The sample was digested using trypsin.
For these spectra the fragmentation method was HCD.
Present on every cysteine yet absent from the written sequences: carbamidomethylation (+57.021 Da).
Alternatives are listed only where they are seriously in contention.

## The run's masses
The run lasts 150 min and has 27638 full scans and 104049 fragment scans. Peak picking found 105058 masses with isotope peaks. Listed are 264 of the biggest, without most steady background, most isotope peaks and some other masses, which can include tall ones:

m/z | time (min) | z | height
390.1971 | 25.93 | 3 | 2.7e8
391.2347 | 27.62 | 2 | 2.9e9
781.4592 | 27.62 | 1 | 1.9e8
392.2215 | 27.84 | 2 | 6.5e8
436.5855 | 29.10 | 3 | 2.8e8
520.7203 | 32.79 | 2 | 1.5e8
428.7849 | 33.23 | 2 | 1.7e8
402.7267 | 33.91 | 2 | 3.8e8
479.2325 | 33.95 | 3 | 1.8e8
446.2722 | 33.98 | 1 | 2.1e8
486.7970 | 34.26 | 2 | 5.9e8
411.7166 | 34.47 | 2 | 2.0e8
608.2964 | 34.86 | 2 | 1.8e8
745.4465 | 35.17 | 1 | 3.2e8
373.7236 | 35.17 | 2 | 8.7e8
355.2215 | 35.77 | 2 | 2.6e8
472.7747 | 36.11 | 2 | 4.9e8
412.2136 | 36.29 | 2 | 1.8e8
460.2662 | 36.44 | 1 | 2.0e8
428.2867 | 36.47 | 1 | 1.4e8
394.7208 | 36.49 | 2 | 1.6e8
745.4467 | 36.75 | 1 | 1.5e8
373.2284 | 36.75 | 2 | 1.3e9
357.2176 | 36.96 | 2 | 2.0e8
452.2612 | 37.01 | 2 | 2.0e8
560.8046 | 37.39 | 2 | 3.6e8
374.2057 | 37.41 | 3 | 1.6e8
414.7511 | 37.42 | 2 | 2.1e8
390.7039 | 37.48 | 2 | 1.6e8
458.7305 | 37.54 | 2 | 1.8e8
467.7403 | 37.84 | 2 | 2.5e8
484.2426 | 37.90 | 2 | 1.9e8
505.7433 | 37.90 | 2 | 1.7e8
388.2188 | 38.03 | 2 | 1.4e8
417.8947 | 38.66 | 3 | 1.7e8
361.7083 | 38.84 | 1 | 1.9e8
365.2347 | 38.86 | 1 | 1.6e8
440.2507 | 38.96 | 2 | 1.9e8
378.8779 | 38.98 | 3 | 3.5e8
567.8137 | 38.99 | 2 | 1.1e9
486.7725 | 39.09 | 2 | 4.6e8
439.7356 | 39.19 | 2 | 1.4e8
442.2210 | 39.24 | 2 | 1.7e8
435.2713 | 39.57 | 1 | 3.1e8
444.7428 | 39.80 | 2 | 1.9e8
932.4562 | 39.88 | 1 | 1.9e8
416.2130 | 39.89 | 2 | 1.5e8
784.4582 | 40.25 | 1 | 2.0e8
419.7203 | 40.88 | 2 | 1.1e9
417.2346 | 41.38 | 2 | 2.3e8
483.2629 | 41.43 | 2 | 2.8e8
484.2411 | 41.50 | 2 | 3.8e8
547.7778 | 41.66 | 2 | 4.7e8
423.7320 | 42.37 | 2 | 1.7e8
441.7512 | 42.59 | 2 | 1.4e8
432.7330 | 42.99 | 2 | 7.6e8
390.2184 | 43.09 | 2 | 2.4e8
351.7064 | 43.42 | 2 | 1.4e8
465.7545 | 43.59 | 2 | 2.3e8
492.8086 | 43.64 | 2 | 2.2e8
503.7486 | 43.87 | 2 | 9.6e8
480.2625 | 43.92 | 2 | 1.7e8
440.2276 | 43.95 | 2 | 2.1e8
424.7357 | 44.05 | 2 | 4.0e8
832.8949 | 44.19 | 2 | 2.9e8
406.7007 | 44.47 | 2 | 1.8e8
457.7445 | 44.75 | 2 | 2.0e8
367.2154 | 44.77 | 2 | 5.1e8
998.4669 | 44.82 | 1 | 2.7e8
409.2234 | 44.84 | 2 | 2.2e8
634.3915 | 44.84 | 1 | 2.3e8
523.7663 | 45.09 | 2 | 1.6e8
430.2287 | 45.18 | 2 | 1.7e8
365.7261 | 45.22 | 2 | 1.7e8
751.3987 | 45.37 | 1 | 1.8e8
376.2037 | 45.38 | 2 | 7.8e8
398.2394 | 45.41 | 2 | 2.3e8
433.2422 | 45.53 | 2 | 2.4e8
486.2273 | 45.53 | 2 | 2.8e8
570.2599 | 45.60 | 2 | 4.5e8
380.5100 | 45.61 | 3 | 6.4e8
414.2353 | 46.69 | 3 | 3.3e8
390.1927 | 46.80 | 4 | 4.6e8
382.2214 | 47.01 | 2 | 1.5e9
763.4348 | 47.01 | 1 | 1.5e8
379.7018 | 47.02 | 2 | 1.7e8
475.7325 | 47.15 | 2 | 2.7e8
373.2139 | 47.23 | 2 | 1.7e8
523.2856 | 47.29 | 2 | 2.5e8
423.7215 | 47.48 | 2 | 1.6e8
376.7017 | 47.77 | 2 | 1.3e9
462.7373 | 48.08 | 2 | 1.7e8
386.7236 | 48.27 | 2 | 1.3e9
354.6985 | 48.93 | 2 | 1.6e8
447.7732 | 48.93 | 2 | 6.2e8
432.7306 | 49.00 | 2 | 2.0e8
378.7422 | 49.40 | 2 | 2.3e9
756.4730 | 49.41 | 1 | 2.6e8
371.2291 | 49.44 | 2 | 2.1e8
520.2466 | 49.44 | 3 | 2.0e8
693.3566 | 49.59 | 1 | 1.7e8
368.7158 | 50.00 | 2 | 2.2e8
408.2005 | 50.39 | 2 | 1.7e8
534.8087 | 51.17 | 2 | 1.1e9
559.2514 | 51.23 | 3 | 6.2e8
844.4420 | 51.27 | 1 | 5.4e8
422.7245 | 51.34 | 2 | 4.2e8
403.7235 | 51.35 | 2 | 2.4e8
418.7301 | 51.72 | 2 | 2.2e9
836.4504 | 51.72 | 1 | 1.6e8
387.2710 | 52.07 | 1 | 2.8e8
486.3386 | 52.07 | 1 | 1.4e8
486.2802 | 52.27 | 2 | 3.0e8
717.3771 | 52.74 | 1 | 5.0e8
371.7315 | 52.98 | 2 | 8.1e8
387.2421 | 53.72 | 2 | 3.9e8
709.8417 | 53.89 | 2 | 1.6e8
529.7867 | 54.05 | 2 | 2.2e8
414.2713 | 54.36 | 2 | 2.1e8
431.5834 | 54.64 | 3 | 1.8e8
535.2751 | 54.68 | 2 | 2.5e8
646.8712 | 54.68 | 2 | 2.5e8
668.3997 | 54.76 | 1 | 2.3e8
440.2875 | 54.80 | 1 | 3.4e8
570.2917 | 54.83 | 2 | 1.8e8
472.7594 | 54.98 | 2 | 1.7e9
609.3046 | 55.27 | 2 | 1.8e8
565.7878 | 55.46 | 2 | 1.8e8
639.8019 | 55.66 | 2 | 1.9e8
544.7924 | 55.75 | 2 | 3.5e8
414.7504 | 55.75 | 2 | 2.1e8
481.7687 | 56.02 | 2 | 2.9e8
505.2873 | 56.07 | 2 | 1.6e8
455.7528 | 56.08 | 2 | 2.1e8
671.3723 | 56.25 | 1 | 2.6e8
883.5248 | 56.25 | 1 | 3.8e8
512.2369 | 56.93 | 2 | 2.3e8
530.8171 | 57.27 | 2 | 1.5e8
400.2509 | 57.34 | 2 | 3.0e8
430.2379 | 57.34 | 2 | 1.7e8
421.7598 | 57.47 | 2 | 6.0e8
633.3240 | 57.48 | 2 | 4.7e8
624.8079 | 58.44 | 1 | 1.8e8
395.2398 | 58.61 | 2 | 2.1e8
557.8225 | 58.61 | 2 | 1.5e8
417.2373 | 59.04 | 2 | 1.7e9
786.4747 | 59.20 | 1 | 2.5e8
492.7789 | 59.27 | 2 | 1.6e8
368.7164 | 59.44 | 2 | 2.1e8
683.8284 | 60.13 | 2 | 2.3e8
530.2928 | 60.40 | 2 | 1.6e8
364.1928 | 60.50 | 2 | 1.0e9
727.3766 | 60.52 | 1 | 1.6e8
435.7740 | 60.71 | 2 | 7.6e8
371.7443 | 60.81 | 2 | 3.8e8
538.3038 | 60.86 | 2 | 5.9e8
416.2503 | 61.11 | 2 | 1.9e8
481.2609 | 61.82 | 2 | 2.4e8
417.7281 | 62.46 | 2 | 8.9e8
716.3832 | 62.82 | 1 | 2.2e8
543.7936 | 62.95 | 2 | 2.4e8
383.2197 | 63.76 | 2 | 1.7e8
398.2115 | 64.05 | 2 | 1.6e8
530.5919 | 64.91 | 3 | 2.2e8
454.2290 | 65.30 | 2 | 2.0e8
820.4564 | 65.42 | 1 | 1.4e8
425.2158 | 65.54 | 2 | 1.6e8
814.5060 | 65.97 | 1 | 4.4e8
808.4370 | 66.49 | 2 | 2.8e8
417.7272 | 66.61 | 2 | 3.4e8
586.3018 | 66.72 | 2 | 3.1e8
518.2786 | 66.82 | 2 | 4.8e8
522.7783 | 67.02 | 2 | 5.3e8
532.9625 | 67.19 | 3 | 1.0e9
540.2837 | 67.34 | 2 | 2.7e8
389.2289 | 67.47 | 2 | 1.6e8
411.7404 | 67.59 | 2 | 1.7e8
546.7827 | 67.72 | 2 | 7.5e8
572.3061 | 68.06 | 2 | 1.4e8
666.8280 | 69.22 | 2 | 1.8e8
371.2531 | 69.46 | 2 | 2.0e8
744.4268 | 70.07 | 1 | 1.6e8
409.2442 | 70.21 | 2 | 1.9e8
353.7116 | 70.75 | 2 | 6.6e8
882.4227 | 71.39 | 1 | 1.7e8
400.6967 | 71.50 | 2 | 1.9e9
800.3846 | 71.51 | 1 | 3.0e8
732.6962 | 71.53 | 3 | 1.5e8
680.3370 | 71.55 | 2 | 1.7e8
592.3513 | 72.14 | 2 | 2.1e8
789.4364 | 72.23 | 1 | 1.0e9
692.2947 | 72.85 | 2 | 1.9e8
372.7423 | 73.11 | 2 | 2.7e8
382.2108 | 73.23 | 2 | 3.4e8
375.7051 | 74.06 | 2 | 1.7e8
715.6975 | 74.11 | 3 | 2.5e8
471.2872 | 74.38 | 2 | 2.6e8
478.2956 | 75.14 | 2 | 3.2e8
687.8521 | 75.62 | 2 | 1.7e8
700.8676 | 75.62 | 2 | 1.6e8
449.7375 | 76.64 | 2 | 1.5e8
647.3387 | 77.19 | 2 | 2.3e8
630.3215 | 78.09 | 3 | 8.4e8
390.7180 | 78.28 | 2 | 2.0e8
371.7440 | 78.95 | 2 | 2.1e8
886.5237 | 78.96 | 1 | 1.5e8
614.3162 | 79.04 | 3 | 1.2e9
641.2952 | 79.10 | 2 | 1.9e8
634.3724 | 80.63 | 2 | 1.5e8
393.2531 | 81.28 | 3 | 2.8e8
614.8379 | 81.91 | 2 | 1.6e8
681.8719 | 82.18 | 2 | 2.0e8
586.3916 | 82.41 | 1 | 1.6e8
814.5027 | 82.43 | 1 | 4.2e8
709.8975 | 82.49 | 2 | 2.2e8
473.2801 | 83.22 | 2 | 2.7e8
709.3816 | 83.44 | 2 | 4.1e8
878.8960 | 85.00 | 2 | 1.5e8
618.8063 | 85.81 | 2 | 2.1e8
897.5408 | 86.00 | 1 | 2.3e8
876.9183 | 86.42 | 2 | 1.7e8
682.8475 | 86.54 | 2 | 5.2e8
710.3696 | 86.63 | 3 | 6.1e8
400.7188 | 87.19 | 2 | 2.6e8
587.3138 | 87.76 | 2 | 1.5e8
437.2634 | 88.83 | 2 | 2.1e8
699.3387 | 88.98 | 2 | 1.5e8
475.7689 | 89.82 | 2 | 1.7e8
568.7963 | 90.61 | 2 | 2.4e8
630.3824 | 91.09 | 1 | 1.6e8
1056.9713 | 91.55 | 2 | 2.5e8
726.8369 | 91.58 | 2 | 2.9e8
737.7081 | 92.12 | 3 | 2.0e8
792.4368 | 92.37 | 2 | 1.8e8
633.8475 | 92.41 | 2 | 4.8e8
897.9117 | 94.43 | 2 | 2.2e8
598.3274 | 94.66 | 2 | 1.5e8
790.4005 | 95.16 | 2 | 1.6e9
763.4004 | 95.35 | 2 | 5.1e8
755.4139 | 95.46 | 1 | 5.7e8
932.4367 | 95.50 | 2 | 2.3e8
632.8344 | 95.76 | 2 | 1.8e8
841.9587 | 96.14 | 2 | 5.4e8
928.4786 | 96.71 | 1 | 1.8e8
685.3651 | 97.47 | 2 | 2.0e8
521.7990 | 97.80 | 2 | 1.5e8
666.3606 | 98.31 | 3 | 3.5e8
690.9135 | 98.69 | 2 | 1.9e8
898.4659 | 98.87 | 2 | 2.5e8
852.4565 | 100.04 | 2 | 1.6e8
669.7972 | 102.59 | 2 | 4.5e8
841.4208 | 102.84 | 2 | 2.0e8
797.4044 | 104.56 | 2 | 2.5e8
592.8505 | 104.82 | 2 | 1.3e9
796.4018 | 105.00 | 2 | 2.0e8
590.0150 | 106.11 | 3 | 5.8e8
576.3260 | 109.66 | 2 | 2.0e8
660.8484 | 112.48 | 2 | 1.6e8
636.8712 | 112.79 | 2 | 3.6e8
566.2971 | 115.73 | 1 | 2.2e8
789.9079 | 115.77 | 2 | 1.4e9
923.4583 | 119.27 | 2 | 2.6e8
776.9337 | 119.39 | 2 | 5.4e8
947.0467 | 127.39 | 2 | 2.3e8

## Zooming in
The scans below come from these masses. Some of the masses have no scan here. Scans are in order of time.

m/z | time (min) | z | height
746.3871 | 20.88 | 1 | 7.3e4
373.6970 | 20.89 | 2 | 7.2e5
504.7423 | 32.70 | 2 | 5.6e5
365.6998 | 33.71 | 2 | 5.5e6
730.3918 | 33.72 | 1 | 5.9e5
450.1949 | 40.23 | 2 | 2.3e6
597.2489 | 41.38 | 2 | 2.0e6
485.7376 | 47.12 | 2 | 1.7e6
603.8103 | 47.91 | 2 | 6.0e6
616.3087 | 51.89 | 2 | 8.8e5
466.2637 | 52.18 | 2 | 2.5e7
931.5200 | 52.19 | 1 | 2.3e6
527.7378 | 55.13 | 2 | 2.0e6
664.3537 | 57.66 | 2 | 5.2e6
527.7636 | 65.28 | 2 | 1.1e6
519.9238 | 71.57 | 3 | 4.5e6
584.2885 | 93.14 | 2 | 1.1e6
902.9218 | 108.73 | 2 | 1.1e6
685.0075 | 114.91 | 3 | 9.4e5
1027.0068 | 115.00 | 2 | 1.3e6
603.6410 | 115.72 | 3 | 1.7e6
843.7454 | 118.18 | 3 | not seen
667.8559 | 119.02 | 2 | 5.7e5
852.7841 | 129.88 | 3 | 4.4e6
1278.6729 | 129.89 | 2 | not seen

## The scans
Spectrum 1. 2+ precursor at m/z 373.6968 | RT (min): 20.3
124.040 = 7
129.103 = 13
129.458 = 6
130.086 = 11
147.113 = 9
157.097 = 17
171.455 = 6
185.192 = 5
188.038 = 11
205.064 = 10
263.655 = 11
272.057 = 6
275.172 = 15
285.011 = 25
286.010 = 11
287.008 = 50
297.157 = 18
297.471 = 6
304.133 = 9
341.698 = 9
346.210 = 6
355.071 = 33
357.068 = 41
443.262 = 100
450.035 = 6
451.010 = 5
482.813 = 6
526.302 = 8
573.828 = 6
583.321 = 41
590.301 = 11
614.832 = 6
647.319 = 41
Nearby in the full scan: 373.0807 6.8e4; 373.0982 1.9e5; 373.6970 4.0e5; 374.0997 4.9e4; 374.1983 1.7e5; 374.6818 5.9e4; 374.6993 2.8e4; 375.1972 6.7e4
ID: VGM(+15.99)PAGAK, 99%
Labelled peaks:
147.113  y1
275.172  y3
346.210  y4
443.262  y5
590.301  y6
647.319  y7
157.097  b2
304.133  b3
130.086  y1-NH3
526.302  y6-CH4SO
583.321  y7-CH4SO
129.103  a2
341.698  p-CH4SO 2+
205.064  internal GM(+15.99)
297.157  internal PAGA

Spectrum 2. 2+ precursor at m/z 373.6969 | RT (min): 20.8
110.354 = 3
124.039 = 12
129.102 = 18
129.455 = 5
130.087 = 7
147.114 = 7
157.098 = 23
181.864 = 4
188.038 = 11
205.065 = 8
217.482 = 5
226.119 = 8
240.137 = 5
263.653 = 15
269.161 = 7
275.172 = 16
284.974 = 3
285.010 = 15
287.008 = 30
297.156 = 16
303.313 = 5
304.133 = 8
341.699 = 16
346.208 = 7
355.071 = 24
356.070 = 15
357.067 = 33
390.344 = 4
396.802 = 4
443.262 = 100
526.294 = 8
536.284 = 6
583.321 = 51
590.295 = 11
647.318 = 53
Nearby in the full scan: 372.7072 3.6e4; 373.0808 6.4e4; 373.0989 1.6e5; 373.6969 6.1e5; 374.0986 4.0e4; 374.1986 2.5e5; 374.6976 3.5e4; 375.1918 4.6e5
The same precursor as scan 1. Shared peaks include scan 1's b2, b3, y1, y3, y4, y5, y6 and y7.
ID: VGM(+15.99)PAGAK, 99%
Labelled peaks:
147.114  y1
275.172  y3
346.208  y4
443.262  y5
590.295  y6
647.318  y7
157.098  b2
304.133  b3
130.087  y1-NH3
583.321  y7-CH4SO
240.137  b3-CH4SO
536.284  b7-CH4SO
129.102  a2
341.699  p-CH4SO 2+
205.065  internal GM(+15.99)
226.119  internal PAG
297.156  internal PAGA

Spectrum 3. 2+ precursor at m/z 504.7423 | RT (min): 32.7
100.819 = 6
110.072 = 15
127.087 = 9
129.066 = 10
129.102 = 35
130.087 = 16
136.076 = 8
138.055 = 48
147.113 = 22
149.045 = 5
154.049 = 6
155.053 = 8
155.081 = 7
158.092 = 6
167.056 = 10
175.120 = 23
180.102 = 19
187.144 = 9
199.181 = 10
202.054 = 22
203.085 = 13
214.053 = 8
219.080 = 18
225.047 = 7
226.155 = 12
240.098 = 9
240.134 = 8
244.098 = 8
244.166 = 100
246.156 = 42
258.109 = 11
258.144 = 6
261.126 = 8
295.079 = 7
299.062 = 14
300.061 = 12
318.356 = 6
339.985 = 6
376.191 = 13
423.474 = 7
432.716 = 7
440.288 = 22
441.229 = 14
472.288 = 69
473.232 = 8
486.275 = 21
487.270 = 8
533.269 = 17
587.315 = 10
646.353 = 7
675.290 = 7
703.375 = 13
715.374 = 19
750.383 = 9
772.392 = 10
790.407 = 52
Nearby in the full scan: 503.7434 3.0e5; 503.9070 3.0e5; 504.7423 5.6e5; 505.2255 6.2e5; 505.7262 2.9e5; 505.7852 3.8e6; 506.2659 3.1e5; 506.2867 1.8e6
ID: AM(+15.99)SGLTADAR, 99%
Labelled peaks:
175.120  y1
246.156  y2
533.269  y5
646.353  y6
703.375  y7
790.407  y8
219.080  b2
158.092  y1-NH3
772.392  y8-H2O
155.081  b2-CH4SO
240.134  internal SGL-H2O
258.109  internal ADA
258.144  internal SGL

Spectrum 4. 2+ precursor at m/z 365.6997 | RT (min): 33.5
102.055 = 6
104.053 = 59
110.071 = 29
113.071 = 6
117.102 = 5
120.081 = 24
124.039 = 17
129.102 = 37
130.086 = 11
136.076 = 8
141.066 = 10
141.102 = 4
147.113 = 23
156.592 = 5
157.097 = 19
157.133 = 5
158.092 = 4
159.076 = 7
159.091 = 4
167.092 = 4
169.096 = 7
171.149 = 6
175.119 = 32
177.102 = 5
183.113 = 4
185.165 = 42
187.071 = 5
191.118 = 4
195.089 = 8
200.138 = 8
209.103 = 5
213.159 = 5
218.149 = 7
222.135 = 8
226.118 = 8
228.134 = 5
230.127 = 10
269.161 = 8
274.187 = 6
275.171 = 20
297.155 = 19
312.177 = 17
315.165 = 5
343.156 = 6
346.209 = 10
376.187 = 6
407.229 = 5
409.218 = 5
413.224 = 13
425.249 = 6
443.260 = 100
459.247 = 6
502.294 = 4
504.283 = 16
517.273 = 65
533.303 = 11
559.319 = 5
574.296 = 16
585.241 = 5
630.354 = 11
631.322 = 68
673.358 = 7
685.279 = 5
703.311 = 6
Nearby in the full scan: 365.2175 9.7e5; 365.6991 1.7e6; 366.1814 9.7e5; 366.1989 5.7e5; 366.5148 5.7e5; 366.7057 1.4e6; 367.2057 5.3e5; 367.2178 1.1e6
Compared with scan 1, the neutral mass is about 15.99 Da lighter. Shared peaks include scan 1's b2, y1, y3, y4 and y5. Moved by the same mass: scan 1's y6 to 574.296, y7 to 631.322.
ID: VGMPAGAK, 99%
Labelled peaks:
147.113  y1
218.149  y2
275.171  y3
346.209  y4
443.260  y5
222.135  y5 2+
574.296  y6
631.322  y7
157.097  b2
130.086  y1-NH3
200.138  y2-H2O
129.102  a2
141.102  internal PA-CO
169.096  internal PA
226.118  internal PAG
297.155  internal PAGA
104.053  imm M

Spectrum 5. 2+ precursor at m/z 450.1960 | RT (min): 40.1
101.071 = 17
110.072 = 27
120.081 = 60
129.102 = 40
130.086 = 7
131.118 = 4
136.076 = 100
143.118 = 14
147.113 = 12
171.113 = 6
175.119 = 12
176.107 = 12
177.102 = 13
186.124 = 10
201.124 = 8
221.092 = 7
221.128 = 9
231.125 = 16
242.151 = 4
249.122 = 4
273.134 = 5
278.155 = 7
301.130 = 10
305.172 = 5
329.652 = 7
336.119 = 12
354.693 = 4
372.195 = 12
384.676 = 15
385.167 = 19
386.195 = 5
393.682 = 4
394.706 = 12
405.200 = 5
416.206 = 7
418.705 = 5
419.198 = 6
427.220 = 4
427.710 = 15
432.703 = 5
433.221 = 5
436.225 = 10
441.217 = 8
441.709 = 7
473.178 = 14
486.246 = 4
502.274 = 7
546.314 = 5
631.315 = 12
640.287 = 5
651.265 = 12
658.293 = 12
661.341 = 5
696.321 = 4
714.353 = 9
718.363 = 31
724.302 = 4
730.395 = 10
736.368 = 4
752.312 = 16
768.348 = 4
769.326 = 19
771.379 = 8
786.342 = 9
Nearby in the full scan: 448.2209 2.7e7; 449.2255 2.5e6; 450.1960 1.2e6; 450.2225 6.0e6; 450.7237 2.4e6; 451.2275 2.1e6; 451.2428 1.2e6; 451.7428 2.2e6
ID: FTEDEMK, 90%
Labelled peaks:
147.113  y1
278.155  y2
651.265  y5
752.312  y6
249.122  b2
129.102  y1-H2O
130.086  y1-NH3
221.128  a2
120.081  imm F

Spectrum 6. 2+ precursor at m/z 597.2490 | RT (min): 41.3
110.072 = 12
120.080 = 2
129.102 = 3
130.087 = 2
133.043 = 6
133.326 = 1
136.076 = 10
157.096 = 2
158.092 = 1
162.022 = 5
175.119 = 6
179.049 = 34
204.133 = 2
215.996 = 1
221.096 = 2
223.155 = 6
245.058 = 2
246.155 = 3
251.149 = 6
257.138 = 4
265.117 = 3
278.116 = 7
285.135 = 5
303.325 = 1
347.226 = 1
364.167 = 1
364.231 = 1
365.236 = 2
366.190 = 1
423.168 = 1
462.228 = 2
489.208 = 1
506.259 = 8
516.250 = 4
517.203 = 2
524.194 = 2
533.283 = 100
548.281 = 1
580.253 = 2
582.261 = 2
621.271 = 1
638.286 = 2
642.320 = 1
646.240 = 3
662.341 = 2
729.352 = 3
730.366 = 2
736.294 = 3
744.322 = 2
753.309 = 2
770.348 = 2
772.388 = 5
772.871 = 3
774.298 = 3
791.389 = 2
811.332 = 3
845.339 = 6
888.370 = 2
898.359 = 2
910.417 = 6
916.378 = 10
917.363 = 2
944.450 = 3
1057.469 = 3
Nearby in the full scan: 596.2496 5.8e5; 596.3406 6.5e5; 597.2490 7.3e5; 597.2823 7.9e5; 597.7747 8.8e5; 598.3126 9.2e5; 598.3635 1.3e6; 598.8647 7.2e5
ID: YDTHEQAAVC, 99%
Labelled peaks:
179.049  y1
278.116  y2
517.203  b4
646.240  b5
774.298  b6
845.339  b7
423.168  b7 2+
916.378  b8
898.359  b8-H2O
489.208  a4
110.072  imm H
133.043  imm C(cam)
136.076  imm Y

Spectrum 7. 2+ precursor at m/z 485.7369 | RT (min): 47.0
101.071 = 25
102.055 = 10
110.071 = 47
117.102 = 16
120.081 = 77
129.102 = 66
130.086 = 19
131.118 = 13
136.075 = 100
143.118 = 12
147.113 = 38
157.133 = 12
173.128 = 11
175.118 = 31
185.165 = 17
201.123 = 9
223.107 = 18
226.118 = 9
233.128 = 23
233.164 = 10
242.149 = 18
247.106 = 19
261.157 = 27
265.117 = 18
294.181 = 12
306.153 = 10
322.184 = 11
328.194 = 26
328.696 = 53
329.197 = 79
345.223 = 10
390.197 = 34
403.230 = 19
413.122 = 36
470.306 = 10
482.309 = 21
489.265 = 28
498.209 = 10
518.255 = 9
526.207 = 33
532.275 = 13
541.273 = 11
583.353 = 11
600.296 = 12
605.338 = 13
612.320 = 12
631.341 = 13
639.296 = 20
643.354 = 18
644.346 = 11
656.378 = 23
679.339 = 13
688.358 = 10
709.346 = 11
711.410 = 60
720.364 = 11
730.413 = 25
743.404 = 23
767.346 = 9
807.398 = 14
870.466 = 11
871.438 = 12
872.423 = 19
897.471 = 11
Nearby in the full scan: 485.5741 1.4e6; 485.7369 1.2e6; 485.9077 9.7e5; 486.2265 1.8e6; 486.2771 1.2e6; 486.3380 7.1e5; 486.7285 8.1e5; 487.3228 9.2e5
ID: YSDAIVM(+15.99)R, 65%
Labelled peaks:
175.118  y1
605.338  y5
720.364  y6
807.398  y7
470.306  y4-CH4SO
743.404  y7-CH4SO
223.107  a2
136.075  imm Y

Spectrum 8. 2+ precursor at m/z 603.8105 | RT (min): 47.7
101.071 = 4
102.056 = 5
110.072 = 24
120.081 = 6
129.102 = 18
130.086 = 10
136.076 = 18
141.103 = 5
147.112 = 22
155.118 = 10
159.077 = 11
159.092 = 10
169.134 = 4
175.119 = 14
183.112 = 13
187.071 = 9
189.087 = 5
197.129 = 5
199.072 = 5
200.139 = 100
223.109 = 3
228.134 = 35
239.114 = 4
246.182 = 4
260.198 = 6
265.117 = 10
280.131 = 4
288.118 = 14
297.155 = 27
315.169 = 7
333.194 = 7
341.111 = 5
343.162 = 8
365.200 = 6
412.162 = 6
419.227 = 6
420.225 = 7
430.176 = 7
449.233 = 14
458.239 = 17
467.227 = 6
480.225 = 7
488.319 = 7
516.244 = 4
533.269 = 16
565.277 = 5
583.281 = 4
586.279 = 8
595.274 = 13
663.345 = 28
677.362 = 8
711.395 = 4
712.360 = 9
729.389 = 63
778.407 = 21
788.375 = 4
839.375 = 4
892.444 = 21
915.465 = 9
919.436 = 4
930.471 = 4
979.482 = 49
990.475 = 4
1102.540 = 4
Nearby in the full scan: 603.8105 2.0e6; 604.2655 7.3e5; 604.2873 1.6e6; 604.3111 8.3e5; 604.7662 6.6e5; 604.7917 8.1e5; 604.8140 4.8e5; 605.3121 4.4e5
ID: NISYPVNGSQK, 99%
Labelled peaks:
147.112  y1
419.227  y4
533.269  y5
729.389  y7
365.200  y7 2+
892.444  y8
979.482  y9
228.134  b2
315.169  b3
129.102  y1-H2O
130.086  y1-NH3
516.244  y5-NH3
712.360  y7-NH3
297.155  b3-H2O
200.139  a2
169.134  internal PV-CO
197.129  internal PV
583.281  internal PVNGSQ
101.071  imm Q
136.076  imm Y

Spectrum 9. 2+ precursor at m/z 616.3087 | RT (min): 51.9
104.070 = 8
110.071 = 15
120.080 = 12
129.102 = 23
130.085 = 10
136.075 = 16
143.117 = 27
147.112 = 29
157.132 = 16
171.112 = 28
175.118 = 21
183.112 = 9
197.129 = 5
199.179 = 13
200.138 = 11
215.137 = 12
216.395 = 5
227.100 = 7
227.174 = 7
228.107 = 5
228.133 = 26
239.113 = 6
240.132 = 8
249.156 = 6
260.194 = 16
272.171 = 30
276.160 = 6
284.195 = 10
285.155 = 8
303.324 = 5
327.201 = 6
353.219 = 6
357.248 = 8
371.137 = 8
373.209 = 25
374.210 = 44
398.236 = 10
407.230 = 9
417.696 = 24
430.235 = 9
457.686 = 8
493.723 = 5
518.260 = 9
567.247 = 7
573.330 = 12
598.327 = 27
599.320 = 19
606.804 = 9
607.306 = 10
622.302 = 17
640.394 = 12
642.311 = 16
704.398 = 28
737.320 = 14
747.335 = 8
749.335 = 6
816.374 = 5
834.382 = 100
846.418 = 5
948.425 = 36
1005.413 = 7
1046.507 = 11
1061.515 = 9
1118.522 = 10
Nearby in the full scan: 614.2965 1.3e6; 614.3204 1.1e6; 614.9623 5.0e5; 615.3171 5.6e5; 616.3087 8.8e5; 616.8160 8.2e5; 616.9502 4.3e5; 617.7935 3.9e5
ID: LGLNPDSGTTEK, 99%
Labelled peaks:
147.112  y1
276.160  y2
622.302  y6
737.320  y7
834.382  y8
417.696  y8 2+
948.425  y9
1061.515  y10
1118.522  y11
171.112  b2
284.195  b3
398.236  b4
129.102  y1-H2O
130.085  y1-NH3
816.374  y8-H2O
143.117  a2
607.306  p-H2O 2+
285.155  internal GLN

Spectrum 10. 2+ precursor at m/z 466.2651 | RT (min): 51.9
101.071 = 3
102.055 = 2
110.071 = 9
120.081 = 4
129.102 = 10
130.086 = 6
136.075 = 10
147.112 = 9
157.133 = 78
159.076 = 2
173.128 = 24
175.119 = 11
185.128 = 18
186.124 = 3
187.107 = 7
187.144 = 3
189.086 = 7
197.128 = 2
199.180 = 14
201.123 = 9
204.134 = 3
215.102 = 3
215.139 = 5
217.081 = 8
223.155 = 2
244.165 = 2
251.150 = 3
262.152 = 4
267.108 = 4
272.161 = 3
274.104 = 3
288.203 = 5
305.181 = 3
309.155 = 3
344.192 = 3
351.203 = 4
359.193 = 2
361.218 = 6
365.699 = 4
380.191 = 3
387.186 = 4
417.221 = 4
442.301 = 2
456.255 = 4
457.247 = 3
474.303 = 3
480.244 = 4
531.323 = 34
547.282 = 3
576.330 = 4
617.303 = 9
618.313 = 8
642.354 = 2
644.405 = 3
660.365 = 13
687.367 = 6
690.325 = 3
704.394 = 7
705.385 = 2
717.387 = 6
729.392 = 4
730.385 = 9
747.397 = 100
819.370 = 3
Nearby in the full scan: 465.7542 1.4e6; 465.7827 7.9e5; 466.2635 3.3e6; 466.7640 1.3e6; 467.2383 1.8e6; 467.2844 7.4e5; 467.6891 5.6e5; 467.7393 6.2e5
ID: AISEGLVSR, 99%
Labelled peaks:
175.119  y1
262.152  y2
361.218  y3
474.303  y4
531.323  y5
660.365  y6
747.397  y7
185.128  b2
272.161  b3
344.192  y3-NH3
642.354  y6-H2O
729.392  y7-H2O
157.133  a2
244.165  a3
173.128  internal IS-CO
187.107  internal VS
189.086  internal SE-CO
201.123  internal IS
217.081  internal SE
274.104  internal SEG
387.186  internal ISEG
102.055  imm E

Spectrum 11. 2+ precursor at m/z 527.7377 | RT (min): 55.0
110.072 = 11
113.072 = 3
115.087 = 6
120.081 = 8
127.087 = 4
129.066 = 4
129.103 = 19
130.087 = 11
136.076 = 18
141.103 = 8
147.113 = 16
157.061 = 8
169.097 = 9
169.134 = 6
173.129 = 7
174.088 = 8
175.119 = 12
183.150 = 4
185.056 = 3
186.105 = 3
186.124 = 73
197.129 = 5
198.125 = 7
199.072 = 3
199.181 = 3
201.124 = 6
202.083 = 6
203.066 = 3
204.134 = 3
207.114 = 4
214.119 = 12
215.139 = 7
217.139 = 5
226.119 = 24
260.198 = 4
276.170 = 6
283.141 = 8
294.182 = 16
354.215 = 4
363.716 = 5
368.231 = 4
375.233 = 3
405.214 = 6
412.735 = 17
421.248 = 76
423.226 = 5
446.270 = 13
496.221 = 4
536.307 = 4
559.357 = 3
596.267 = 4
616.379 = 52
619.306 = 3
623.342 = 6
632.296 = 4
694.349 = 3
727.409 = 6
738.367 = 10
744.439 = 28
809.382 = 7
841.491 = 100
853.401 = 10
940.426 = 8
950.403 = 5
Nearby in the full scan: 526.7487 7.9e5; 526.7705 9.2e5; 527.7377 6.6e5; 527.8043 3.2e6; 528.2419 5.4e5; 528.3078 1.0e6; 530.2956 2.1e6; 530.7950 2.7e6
ID: NSDDSLEFK, 99%
Labelled peaks:
147.113  y1
294.182  y2
423.226  y3
536.307  y4
623.342  y5
738.367  y6
853.401  y7
940.426  y8
202.083  b2
129.103  y1-H2O
130.087  y1-NH3
276.170  y2-H2O
405.214  y3-H2O
185.056  b2-NH3
174.088  a2
120.081  imm F

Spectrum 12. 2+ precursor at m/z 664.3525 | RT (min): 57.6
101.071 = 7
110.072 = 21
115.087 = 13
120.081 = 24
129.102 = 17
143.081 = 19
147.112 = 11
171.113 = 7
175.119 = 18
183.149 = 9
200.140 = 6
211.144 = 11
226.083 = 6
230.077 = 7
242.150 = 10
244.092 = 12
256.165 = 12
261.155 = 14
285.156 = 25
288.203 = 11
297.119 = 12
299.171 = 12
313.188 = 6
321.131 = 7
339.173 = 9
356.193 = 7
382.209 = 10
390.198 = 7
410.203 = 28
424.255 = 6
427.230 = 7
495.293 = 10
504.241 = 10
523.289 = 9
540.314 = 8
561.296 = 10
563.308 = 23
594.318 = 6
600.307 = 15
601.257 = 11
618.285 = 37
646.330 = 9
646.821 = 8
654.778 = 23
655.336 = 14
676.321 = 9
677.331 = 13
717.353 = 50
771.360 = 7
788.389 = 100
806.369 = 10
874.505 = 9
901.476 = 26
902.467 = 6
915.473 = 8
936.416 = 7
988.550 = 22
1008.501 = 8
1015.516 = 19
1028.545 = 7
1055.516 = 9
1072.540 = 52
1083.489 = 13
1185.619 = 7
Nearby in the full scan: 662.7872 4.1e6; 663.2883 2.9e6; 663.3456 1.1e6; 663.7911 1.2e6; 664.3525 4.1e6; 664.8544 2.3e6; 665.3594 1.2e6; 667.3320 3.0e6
ID: AALGNLAVNNENK, 99%
Labelled peaks:
147.112  y1
261.155  y2
390.198  y3
504.241  y4
618.285  y5
717.353  y6
788.389  y7
901.476  y8
1015.516  y9
1072.540  y10
1185.619  y11
143.081  b2
256.165  b3
313.188  b4
427.230  b5
540.314  b6
129.102  y1-H2O
601.257  y5-NH3
771.360  y7-NH3
1055.516  y10-NH3
410.203  b5-NH3
523.289  b6-NH3
594.318  b7-NH3
115.087  a2
171.113  internal LG
226.083  internal NE-H2O
242.150  internal ALG
244.092  internal NE
285.156  internal LGN
299.171  internal NLA
356.193  internal ALGN

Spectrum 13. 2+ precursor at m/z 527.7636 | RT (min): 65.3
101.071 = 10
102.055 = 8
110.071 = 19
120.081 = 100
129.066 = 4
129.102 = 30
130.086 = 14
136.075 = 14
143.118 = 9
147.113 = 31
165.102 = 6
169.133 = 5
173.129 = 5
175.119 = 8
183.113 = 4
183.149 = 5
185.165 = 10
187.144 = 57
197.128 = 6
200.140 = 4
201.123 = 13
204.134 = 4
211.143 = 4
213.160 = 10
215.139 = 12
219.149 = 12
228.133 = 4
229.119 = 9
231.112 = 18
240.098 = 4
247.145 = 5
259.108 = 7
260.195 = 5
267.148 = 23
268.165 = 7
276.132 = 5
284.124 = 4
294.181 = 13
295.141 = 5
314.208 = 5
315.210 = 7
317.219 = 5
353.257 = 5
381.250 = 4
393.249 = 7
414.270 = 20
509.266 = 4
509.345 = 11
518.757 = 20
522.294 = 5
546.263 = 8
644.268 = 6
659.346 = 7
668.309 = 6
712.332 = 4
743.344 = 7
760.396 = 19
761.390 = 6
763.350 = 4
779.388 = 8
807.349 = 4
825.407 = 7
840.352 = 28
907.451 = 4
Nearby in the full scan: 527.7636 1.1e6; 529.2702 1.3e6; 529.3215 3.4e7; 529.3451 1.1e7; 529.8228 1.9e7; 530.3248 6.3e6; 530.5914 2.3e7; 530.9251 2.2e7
ID: QFEQEVFK, 99%
Labelled peaks:
147.113  y1
294.181  y2
393.249  y3
522.294  y4
779.388  y6
276.132  b2
129.102  y1-H2O
130.086  y1-NH3
761.390  y6-H2O
259.108  b2-NH3
644.268  b5-H2O
743.344  b6-H2O
101.071  a1
518.757  p-H2O 2+
102.055  imm E
120.081  imm F

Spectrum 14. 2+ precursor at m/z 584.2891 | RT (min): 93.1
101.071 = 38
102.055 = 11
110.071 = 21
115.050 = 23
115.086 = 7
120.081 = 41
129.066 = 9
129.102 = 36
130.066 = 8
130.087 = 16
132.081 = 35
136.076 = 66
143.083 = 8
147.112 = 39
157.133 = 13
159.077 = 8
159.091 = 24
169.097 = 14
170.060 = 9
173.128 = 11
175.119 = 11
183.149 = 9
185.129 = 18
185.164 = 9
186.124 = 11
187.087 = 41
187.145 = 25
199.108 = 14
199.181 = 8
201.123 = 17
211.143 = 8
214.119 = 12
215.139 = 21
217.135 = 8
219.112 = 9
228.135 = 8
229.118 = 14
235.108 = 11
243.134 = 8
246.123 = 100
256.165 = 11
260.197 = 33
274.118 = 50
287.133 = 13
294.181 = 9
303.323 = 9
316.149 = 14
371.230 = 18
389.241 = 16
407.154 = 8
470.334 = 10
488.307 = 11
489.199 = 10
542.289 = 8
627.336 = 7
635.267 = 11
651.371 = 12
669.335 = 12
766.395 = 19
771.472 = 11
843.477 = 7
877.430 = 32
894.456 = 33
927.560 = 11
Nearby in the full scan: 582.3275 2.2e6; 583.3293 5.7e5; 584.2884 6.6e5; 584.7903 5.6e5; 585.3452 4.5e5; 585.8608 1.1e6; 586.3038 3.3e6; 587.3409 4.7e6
ID: SWQDYVEIK, 99%
Labelled peaks:
147.112  y1
260.197  y2
389.241  y3
488.307  y4
651.371  y5
766.395  y6
894.456  y7
274.118  b2
129.102  y1-H2O
130.087  y1-NH3
371.230  y3-H2O
877.430  y7-NH3
246.123  a2
201.123  internal VE-CO
215.139  internal EI-CO
229.118  internal VE
243.134  internal EI
407.154  internal QDY
101.071  imm Q
102.055  imm E
136.076  imm Y
159.091  imm W

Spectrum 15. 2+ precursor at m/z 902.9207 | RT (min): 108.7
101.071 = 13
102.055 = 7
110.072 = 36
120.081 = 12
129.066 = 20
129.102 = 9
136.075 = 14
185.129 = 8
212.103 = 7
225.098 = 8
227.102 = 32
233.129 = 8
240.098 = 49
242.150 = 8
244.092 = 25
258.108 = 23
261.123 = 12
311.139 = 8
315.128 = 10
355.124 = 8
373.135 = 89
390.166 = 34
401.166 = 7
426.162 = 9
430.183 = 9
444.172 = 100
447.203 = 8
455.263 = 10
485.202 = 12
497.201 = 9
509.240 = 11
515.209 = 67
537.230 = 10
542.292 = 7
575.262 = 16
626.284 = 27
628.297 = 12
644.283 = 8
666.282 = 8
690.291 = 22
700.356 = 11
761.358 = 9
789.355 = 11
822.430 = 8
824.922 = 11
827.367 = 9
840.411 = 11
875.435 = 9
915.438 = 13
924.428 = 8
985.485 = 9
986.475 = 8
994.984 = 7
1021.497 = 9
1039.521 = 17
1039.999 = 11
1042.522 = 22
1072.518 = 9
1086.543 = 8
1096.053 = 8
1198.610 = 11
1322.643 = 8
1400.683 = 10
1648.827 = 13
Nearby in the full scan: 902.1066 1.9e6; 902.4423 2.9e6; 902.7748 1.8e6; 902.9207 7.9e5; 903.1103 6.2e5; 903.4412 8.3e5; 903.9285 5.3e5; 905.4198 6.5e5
ID: EQFSDGVGYSW(+3.99)IDGLK, 35%
Labelled peaks:
822.430  y7
985.485  y8
1042.522  y9
1198.610  y11
1400.683  y13
258.108  b2
129.102  y1-H2O
240.098  b2-H2O
102.055  a1
101.071  imm Q
120.081  imm F
136.075  imm Y

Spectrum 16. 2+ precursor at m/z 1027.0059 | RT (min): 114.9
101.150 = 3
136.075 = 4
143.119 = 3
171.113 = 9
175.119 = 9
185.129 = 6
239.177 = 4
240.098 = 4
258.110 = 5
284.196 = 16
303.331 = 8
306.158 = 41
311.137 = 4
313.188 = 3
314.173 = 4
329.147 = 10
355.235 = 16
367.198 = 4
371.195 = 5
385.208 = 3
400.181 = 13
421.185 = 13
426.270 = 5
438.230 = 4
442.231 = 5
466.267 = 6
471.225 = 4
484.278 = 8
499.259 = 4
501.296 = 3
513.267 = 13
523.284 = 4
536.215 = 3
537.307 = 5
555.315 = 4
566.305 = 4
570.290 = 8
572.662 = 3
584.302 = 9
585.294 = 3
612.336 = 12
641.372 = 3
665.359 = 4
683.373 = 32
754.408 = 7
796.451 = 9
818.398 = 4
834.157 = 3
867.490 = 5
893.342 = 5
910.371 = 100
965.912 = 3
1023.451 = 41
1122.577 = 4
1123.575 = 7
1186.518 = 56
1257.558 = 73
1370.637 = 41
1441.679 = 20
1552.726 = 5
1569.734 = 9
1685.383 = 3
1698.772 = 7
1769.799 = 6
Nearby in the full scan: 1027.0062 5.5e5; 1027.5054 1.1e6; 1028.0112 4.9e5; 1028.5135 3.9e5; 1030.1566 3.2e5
ID: AVIAEQAIAYLPNYDDMR, 99%
Labelled peaks:
175.119  y1
306.158  y2
421.185  y3
536.215  y4
910.371  y7
1023.451  y8
1186.518  y9
1257.558  y10
1370.637  y11
1441.679  y12
1569.734  y13
1698.772  y14
1769.799  y15
171.113  b2
284.196  b3
355.235  b4
484.278  b5
612.336  b6
683.373  b7
796.451  b8
867.490  b9
893.342  y7-NH3
1552.726  y13-NH3
466.267  b5-H2O
665.359  b7-H2O
143.119  a2
185.129  internal IA
240.098  internal EQ-H2O
258.110  internal EQ
311.137  internal AEQ-H2O
313.188  internal QAI
314.173  internal IAE
329.147  internal AEQ
400.181  internal AEQA
442.231  internal IAEQ
136.075  imm Y

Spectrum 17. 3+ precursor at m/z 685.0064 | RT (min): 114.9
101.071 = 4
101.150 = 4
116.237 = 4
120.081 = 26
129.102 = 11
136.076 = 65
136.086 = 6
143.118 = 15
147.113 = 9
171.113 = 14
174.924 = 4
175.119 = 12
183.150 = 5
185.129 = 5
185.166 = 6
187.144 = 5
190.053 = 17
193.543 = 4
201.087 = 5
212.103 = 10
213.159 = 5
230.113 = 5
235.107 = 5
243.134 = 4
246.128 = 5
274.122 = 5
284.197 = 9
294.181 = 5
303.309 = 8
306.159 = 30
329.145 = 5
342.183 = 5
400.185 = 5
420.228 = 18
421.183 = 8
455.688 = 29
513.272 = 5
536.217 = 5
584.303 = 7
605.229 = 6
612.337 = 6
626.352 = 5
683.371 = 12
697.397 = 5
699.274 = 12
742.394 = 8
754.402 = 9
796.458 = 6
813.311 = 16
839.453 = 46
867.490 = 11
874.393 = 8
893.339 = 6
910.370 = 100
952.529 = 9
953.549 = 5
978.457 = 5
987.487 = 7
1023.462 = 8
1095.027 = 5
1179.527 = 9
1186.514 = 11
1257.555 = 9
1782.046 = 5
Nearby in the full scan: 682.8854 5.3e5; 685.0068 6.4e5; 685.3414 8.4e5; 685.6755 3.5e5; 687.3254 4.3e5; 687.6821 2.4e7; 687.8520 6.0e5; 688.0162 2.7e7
The same neutral mass as scan 16, at another charge and at about the same time. Shared peaks include scan 16's y1, y2, y3, y4, y7, y8, y9 and y10.
ID: AVIAEQAIAYLPNYDDMR, 99%
Labelled peaks:
175.119  y1
306.159  y2
421.183  y3
536.217  y4
699.274  y5
813.311  y6
910.370  y7
455.688  y7 2+
1023.462  y8
1186.514  y9
1257.555  y10
171.113  b2
284.197  b3
612.337  b6
683.371  b7
796.458  b8
867.490  b9
893.339  y7-NH3
143.118  a2
185.129  internal IA
185.166  internal VI-CO
201.087  internal AE
212.103  internal PN
213.159  internal VI
235.107  internal AY
329.145  internal AEQ
101.071  imm Q
136.076  imm Y

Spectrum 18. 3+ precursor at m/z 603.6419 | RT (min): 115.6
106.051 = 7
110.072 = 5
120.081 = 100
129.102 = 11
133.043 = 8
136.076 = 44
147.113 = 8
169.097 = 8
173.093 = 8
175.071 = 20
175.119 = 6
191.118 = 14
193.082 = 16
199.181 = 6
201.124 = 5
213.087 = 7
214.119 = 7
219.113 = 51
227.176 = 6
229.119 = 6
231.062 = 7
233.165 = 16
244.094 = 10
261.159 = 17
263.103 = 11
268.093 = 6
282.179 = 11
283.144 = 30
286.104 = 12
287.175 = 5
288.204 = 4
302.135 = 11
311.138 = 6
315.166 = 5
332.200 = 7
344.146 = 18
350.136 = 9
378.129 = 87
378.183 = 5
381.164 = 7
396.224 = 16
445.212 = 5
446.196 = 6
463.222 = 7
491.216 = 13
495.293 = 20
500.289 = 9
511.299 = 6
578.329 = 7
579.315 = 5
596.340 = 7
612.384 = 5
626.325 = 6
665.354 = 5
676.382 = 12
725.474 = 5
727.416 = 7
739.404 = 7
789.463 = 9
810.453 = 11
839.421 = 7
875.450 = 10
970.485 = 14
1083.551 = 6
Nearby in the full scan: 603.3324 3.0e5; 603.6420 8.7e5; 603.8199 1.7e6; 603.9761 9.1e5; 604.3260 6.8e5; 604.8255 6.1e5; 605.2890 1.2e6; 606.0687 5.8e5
ID: FYTAELLCALDNLHK picked at isotope +1, 95%
Labelled peaks:
147.113  y1
511.299  y4
626.325  y5
739.404  y6
810.453  y7
970.485  y8
1083.551  y9
311.138  b2
129.102  y1-H2O
283.144  a2
302.135  internal TAE
110.072  imm H
120.081  imm F
133.043  imm C(cam)
136.076  imm Y

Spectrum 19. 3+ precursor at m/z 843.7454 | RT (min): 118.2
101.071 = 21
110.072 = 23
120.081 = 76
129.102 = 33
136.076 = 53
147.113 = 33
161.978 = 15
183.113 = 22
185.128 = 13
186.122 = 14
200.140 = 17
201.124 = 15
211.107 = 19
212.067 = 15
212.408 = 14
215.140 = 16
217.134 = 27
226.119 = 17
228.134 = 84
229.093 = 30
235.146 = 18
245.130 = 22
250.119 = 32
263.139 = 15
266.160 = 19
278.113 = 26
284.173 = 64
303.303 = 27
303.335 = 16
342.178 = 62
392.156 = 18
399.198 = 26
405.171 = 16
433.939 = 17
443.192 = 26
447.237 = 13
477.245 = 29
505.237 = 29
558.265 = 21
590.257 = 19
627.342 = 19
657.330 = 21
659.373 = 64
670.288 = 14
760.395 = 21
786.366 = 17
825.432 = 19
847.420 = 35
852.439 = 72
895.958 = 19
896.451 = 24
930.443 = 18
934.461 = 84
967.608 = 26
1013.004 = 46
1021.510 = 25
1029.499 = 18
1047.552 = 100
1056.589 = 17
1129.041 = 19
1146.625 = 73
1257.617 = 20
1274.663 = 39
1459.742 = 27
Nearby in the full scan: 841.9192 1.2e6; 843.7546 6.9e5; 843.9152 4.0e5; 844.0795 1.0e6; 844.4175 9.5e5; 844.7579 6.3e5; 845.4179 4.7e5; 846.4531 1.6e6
ID: LNNYFSSPFGQQVLSSTFLDHK, 90%
Labelled peaks:
147.113  y1
284.173  y2
399.198  y3
760.395  y6
847.420  y7
934.461  y8
1047.552  y9
1146.625  y10
1274.663  y11
1459.742  y13
852.439  y15 2+
895.958  y16 2+
1013.004  y18 2+
228.134  b2
342.178  b3
505.237  b4
129.102  y1-H2O
266.160  y2-H2O
211.107  b2-NH3
200.140  a2
477.245  a4
183.113  internal LS-H2O
201.124  internal LS
217.134  internal PF-CO
229.093  internal NN
245.130  internal PF
250.119  internal NY-CO
278.113  internal NY
392.156  internal NNY
558.265  internal PFGQQ
657.330  internal PFGQQV
101.071  imm Q
110.072  imm H
120.081  imm F
136.076  imm Y

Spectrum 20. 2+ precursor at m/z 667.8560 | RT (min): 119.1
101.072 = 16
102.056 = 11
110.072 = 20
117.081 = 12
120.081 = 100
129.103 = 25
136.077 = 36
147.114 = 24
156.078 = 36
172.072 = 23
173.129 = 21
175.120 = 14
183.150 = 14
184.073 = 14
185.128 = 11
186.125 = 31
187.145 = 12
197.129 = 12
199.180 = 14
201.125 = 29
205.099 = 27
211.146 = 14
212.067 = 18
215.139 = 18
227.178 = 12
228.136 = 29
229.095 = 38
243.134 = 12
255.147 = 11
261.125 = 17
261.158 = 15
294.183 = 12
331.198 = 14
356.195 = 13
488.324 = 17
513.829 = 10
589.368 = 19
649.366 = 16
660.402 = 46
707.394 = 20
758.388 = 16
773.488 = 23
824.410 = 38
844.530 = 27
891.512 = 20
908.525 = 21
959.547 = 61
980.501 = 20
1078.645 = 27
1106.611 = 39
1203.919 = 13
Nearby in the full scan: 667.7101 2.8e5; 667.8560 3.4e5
ID: NNFDALATLLSR, 99%
Labelled peaks:
175.120  y1
488.324  y4
589.368  y5
660.402  y6
773.488  y7
844.530  y8
959.547  y9
1106.611  y10
229.095  b2
212.067  b2-NH3
120.081  imm F

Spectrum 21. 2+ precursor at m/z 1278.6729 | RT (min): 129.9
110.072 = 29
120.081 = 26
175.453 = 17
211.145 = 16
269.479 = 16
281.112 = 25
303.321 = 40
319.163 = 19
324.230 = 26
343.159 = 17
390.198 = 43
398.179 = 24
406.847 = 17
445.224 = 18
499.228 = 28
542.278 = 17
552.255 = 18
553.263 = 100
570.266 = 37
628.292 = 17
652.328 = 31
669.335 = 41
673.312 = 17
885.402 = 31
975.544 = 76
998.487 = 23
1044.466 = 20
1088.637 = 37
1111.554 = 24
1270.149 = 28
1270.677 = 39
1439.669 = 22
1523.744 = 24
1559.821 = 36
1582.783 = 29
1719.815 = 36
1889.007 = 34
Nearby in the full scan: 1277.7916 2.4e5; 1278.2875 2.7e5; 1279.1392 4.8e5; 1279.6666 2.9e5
ID: PYHTAVTDLLNQDLPILVYAGDK, 99%
Labelled peaks:
319.163  y3
390.198  y4
553.263  y5
652.328  y6
975.544  y9
1088.637  y10
398.179  b3
499.228  b4
570.266  b5
669.335  b6
885.402  b8
998.487  b9
552.255  b5-H2O
1270.149  p-NH3 2+
211.145  internal LP
324.230  internal LPI
110.072  imm H

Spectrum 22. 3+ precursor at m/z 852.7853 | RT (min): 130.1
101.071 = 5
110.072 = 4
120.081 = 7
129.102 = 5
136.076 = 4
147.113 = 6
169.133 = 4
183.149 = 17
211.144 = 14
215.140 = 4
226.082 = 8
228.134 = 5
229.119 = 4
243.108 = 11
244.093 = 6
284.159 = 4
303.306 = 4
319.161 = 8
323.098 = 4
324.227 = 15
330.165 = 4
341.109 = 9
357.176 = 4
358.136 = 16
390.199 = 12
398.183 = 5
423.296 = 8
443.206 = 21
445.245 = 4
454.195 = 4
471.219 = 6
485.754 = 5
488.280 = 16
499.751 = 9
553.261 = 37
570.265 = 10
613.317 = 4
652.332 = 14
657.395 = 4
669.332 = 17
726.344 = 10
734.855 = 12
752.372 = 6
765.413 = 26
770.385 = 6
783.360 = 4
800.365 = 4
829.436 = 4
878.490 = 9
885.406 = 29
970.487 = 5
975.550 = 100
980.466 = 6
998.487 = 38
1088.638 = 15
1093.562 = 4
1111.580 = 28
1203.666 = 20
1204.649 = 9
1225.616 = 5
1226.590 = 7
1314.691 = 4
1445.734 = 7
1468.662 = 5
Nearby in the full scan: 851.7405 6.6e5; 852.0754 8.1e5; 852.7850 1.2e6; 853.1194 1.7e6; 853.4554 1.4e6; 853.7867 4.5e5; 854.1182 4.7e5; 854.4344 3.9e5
Same neutral mass as scan 21, in a different charge state and at about the same time. The peaks in common include that scan's b8, b9, y3, y4, y5, y6, y9 and y10.
ID: PYHTAVTDLLNQDLPILVYAGDK, 99%
Labelled peaks:
147.113  y1
319.161  y3
390.199  y4
553.261  y5
652.332  y6
765.413  y7
878.490  y8
975.550  y9
488.280  y9 2+
1088.638  y10
1203.666  y11
398.183  b3
570.265  b5
669.332  b6
770.385  b7
885.406  b8
443.206  b8 2+
998.487  b9
499.751  b9 2+
1111.580  b10
1225.616  b11
613.317  b11 2+
734.855  b13 2+
129.102  y1-H2O
1314.691  y12-NH3
752.372  b7-H2O
980.466  b9-H2O
1093.562  b10-H2O
726.344  b13-NH3 2+
183.149  internal LP-CO
211.144  internal LP
228.134  internal LN
229.119  internal DL
243.108  internal NQ
244.093  internal QD
324.227  internal LPI
330.165  internal TDL
357.176  internal QDL
358.136  internal NQD
423.296  internal PILV
471.219  internal LNQD
657.395  internal PILVYA
101.071  imm Q
110.072  imm H
136.076  imm Y

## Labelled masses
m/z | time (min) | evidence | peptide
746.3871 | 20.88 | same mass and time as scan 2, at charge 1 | VGM(+15.99)PAGAK
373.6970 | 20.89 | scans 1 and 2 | VGM(+15.99)PAGAK
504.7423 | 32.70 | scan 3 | AM(+15.99)SGLTADAR
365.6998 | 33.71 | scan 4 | VGMPAGAK
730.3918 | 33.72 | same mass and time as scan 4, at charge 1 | VGMPAGAK
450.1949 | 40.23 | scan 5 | FTEDEMK
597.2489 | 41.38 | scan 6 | YDTHEQAAVC
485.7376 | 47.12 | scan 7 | YSDAIVM(+15.99)R (uncertain)
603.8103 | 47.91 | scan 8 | NISYPVNGSQK
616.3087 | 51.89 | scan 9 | LGLNPDSGTTEK
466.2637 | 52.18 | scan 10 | AISEGLVSR
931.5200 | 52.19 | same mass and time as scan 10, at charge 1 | AISEGLVSR
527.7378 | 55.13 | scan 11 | NSDDSLEFK
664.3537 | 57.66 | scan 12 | AALGNLAVNNENK
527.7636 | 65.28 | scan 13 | QFEQEVFK
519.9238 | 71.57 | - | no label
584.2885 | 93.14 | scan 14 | SWQDYVEIK
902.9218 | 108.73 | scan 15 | EQFSDGVGYSW(+3.99)IDGLK (only a guess)
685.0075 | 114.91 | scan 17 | AVIAEQAIAYLPNYDDMR
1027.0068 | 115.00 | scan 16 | AVIAEQAIAYLPNYDDMR
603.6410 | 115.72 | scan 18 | FYTAELLCALDNLHK picked at isotope +1
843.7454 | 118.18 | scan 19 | LNNYFSSPFGQQVLSSTFLDHK
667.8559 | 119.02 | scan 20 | NNFDALATLLSR
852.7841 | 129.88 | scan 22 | PYHTAVTDLLNQDLPILVYAGDK
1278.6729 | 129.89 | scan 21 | PYHTAVTDLLNQDLPILVYAGDK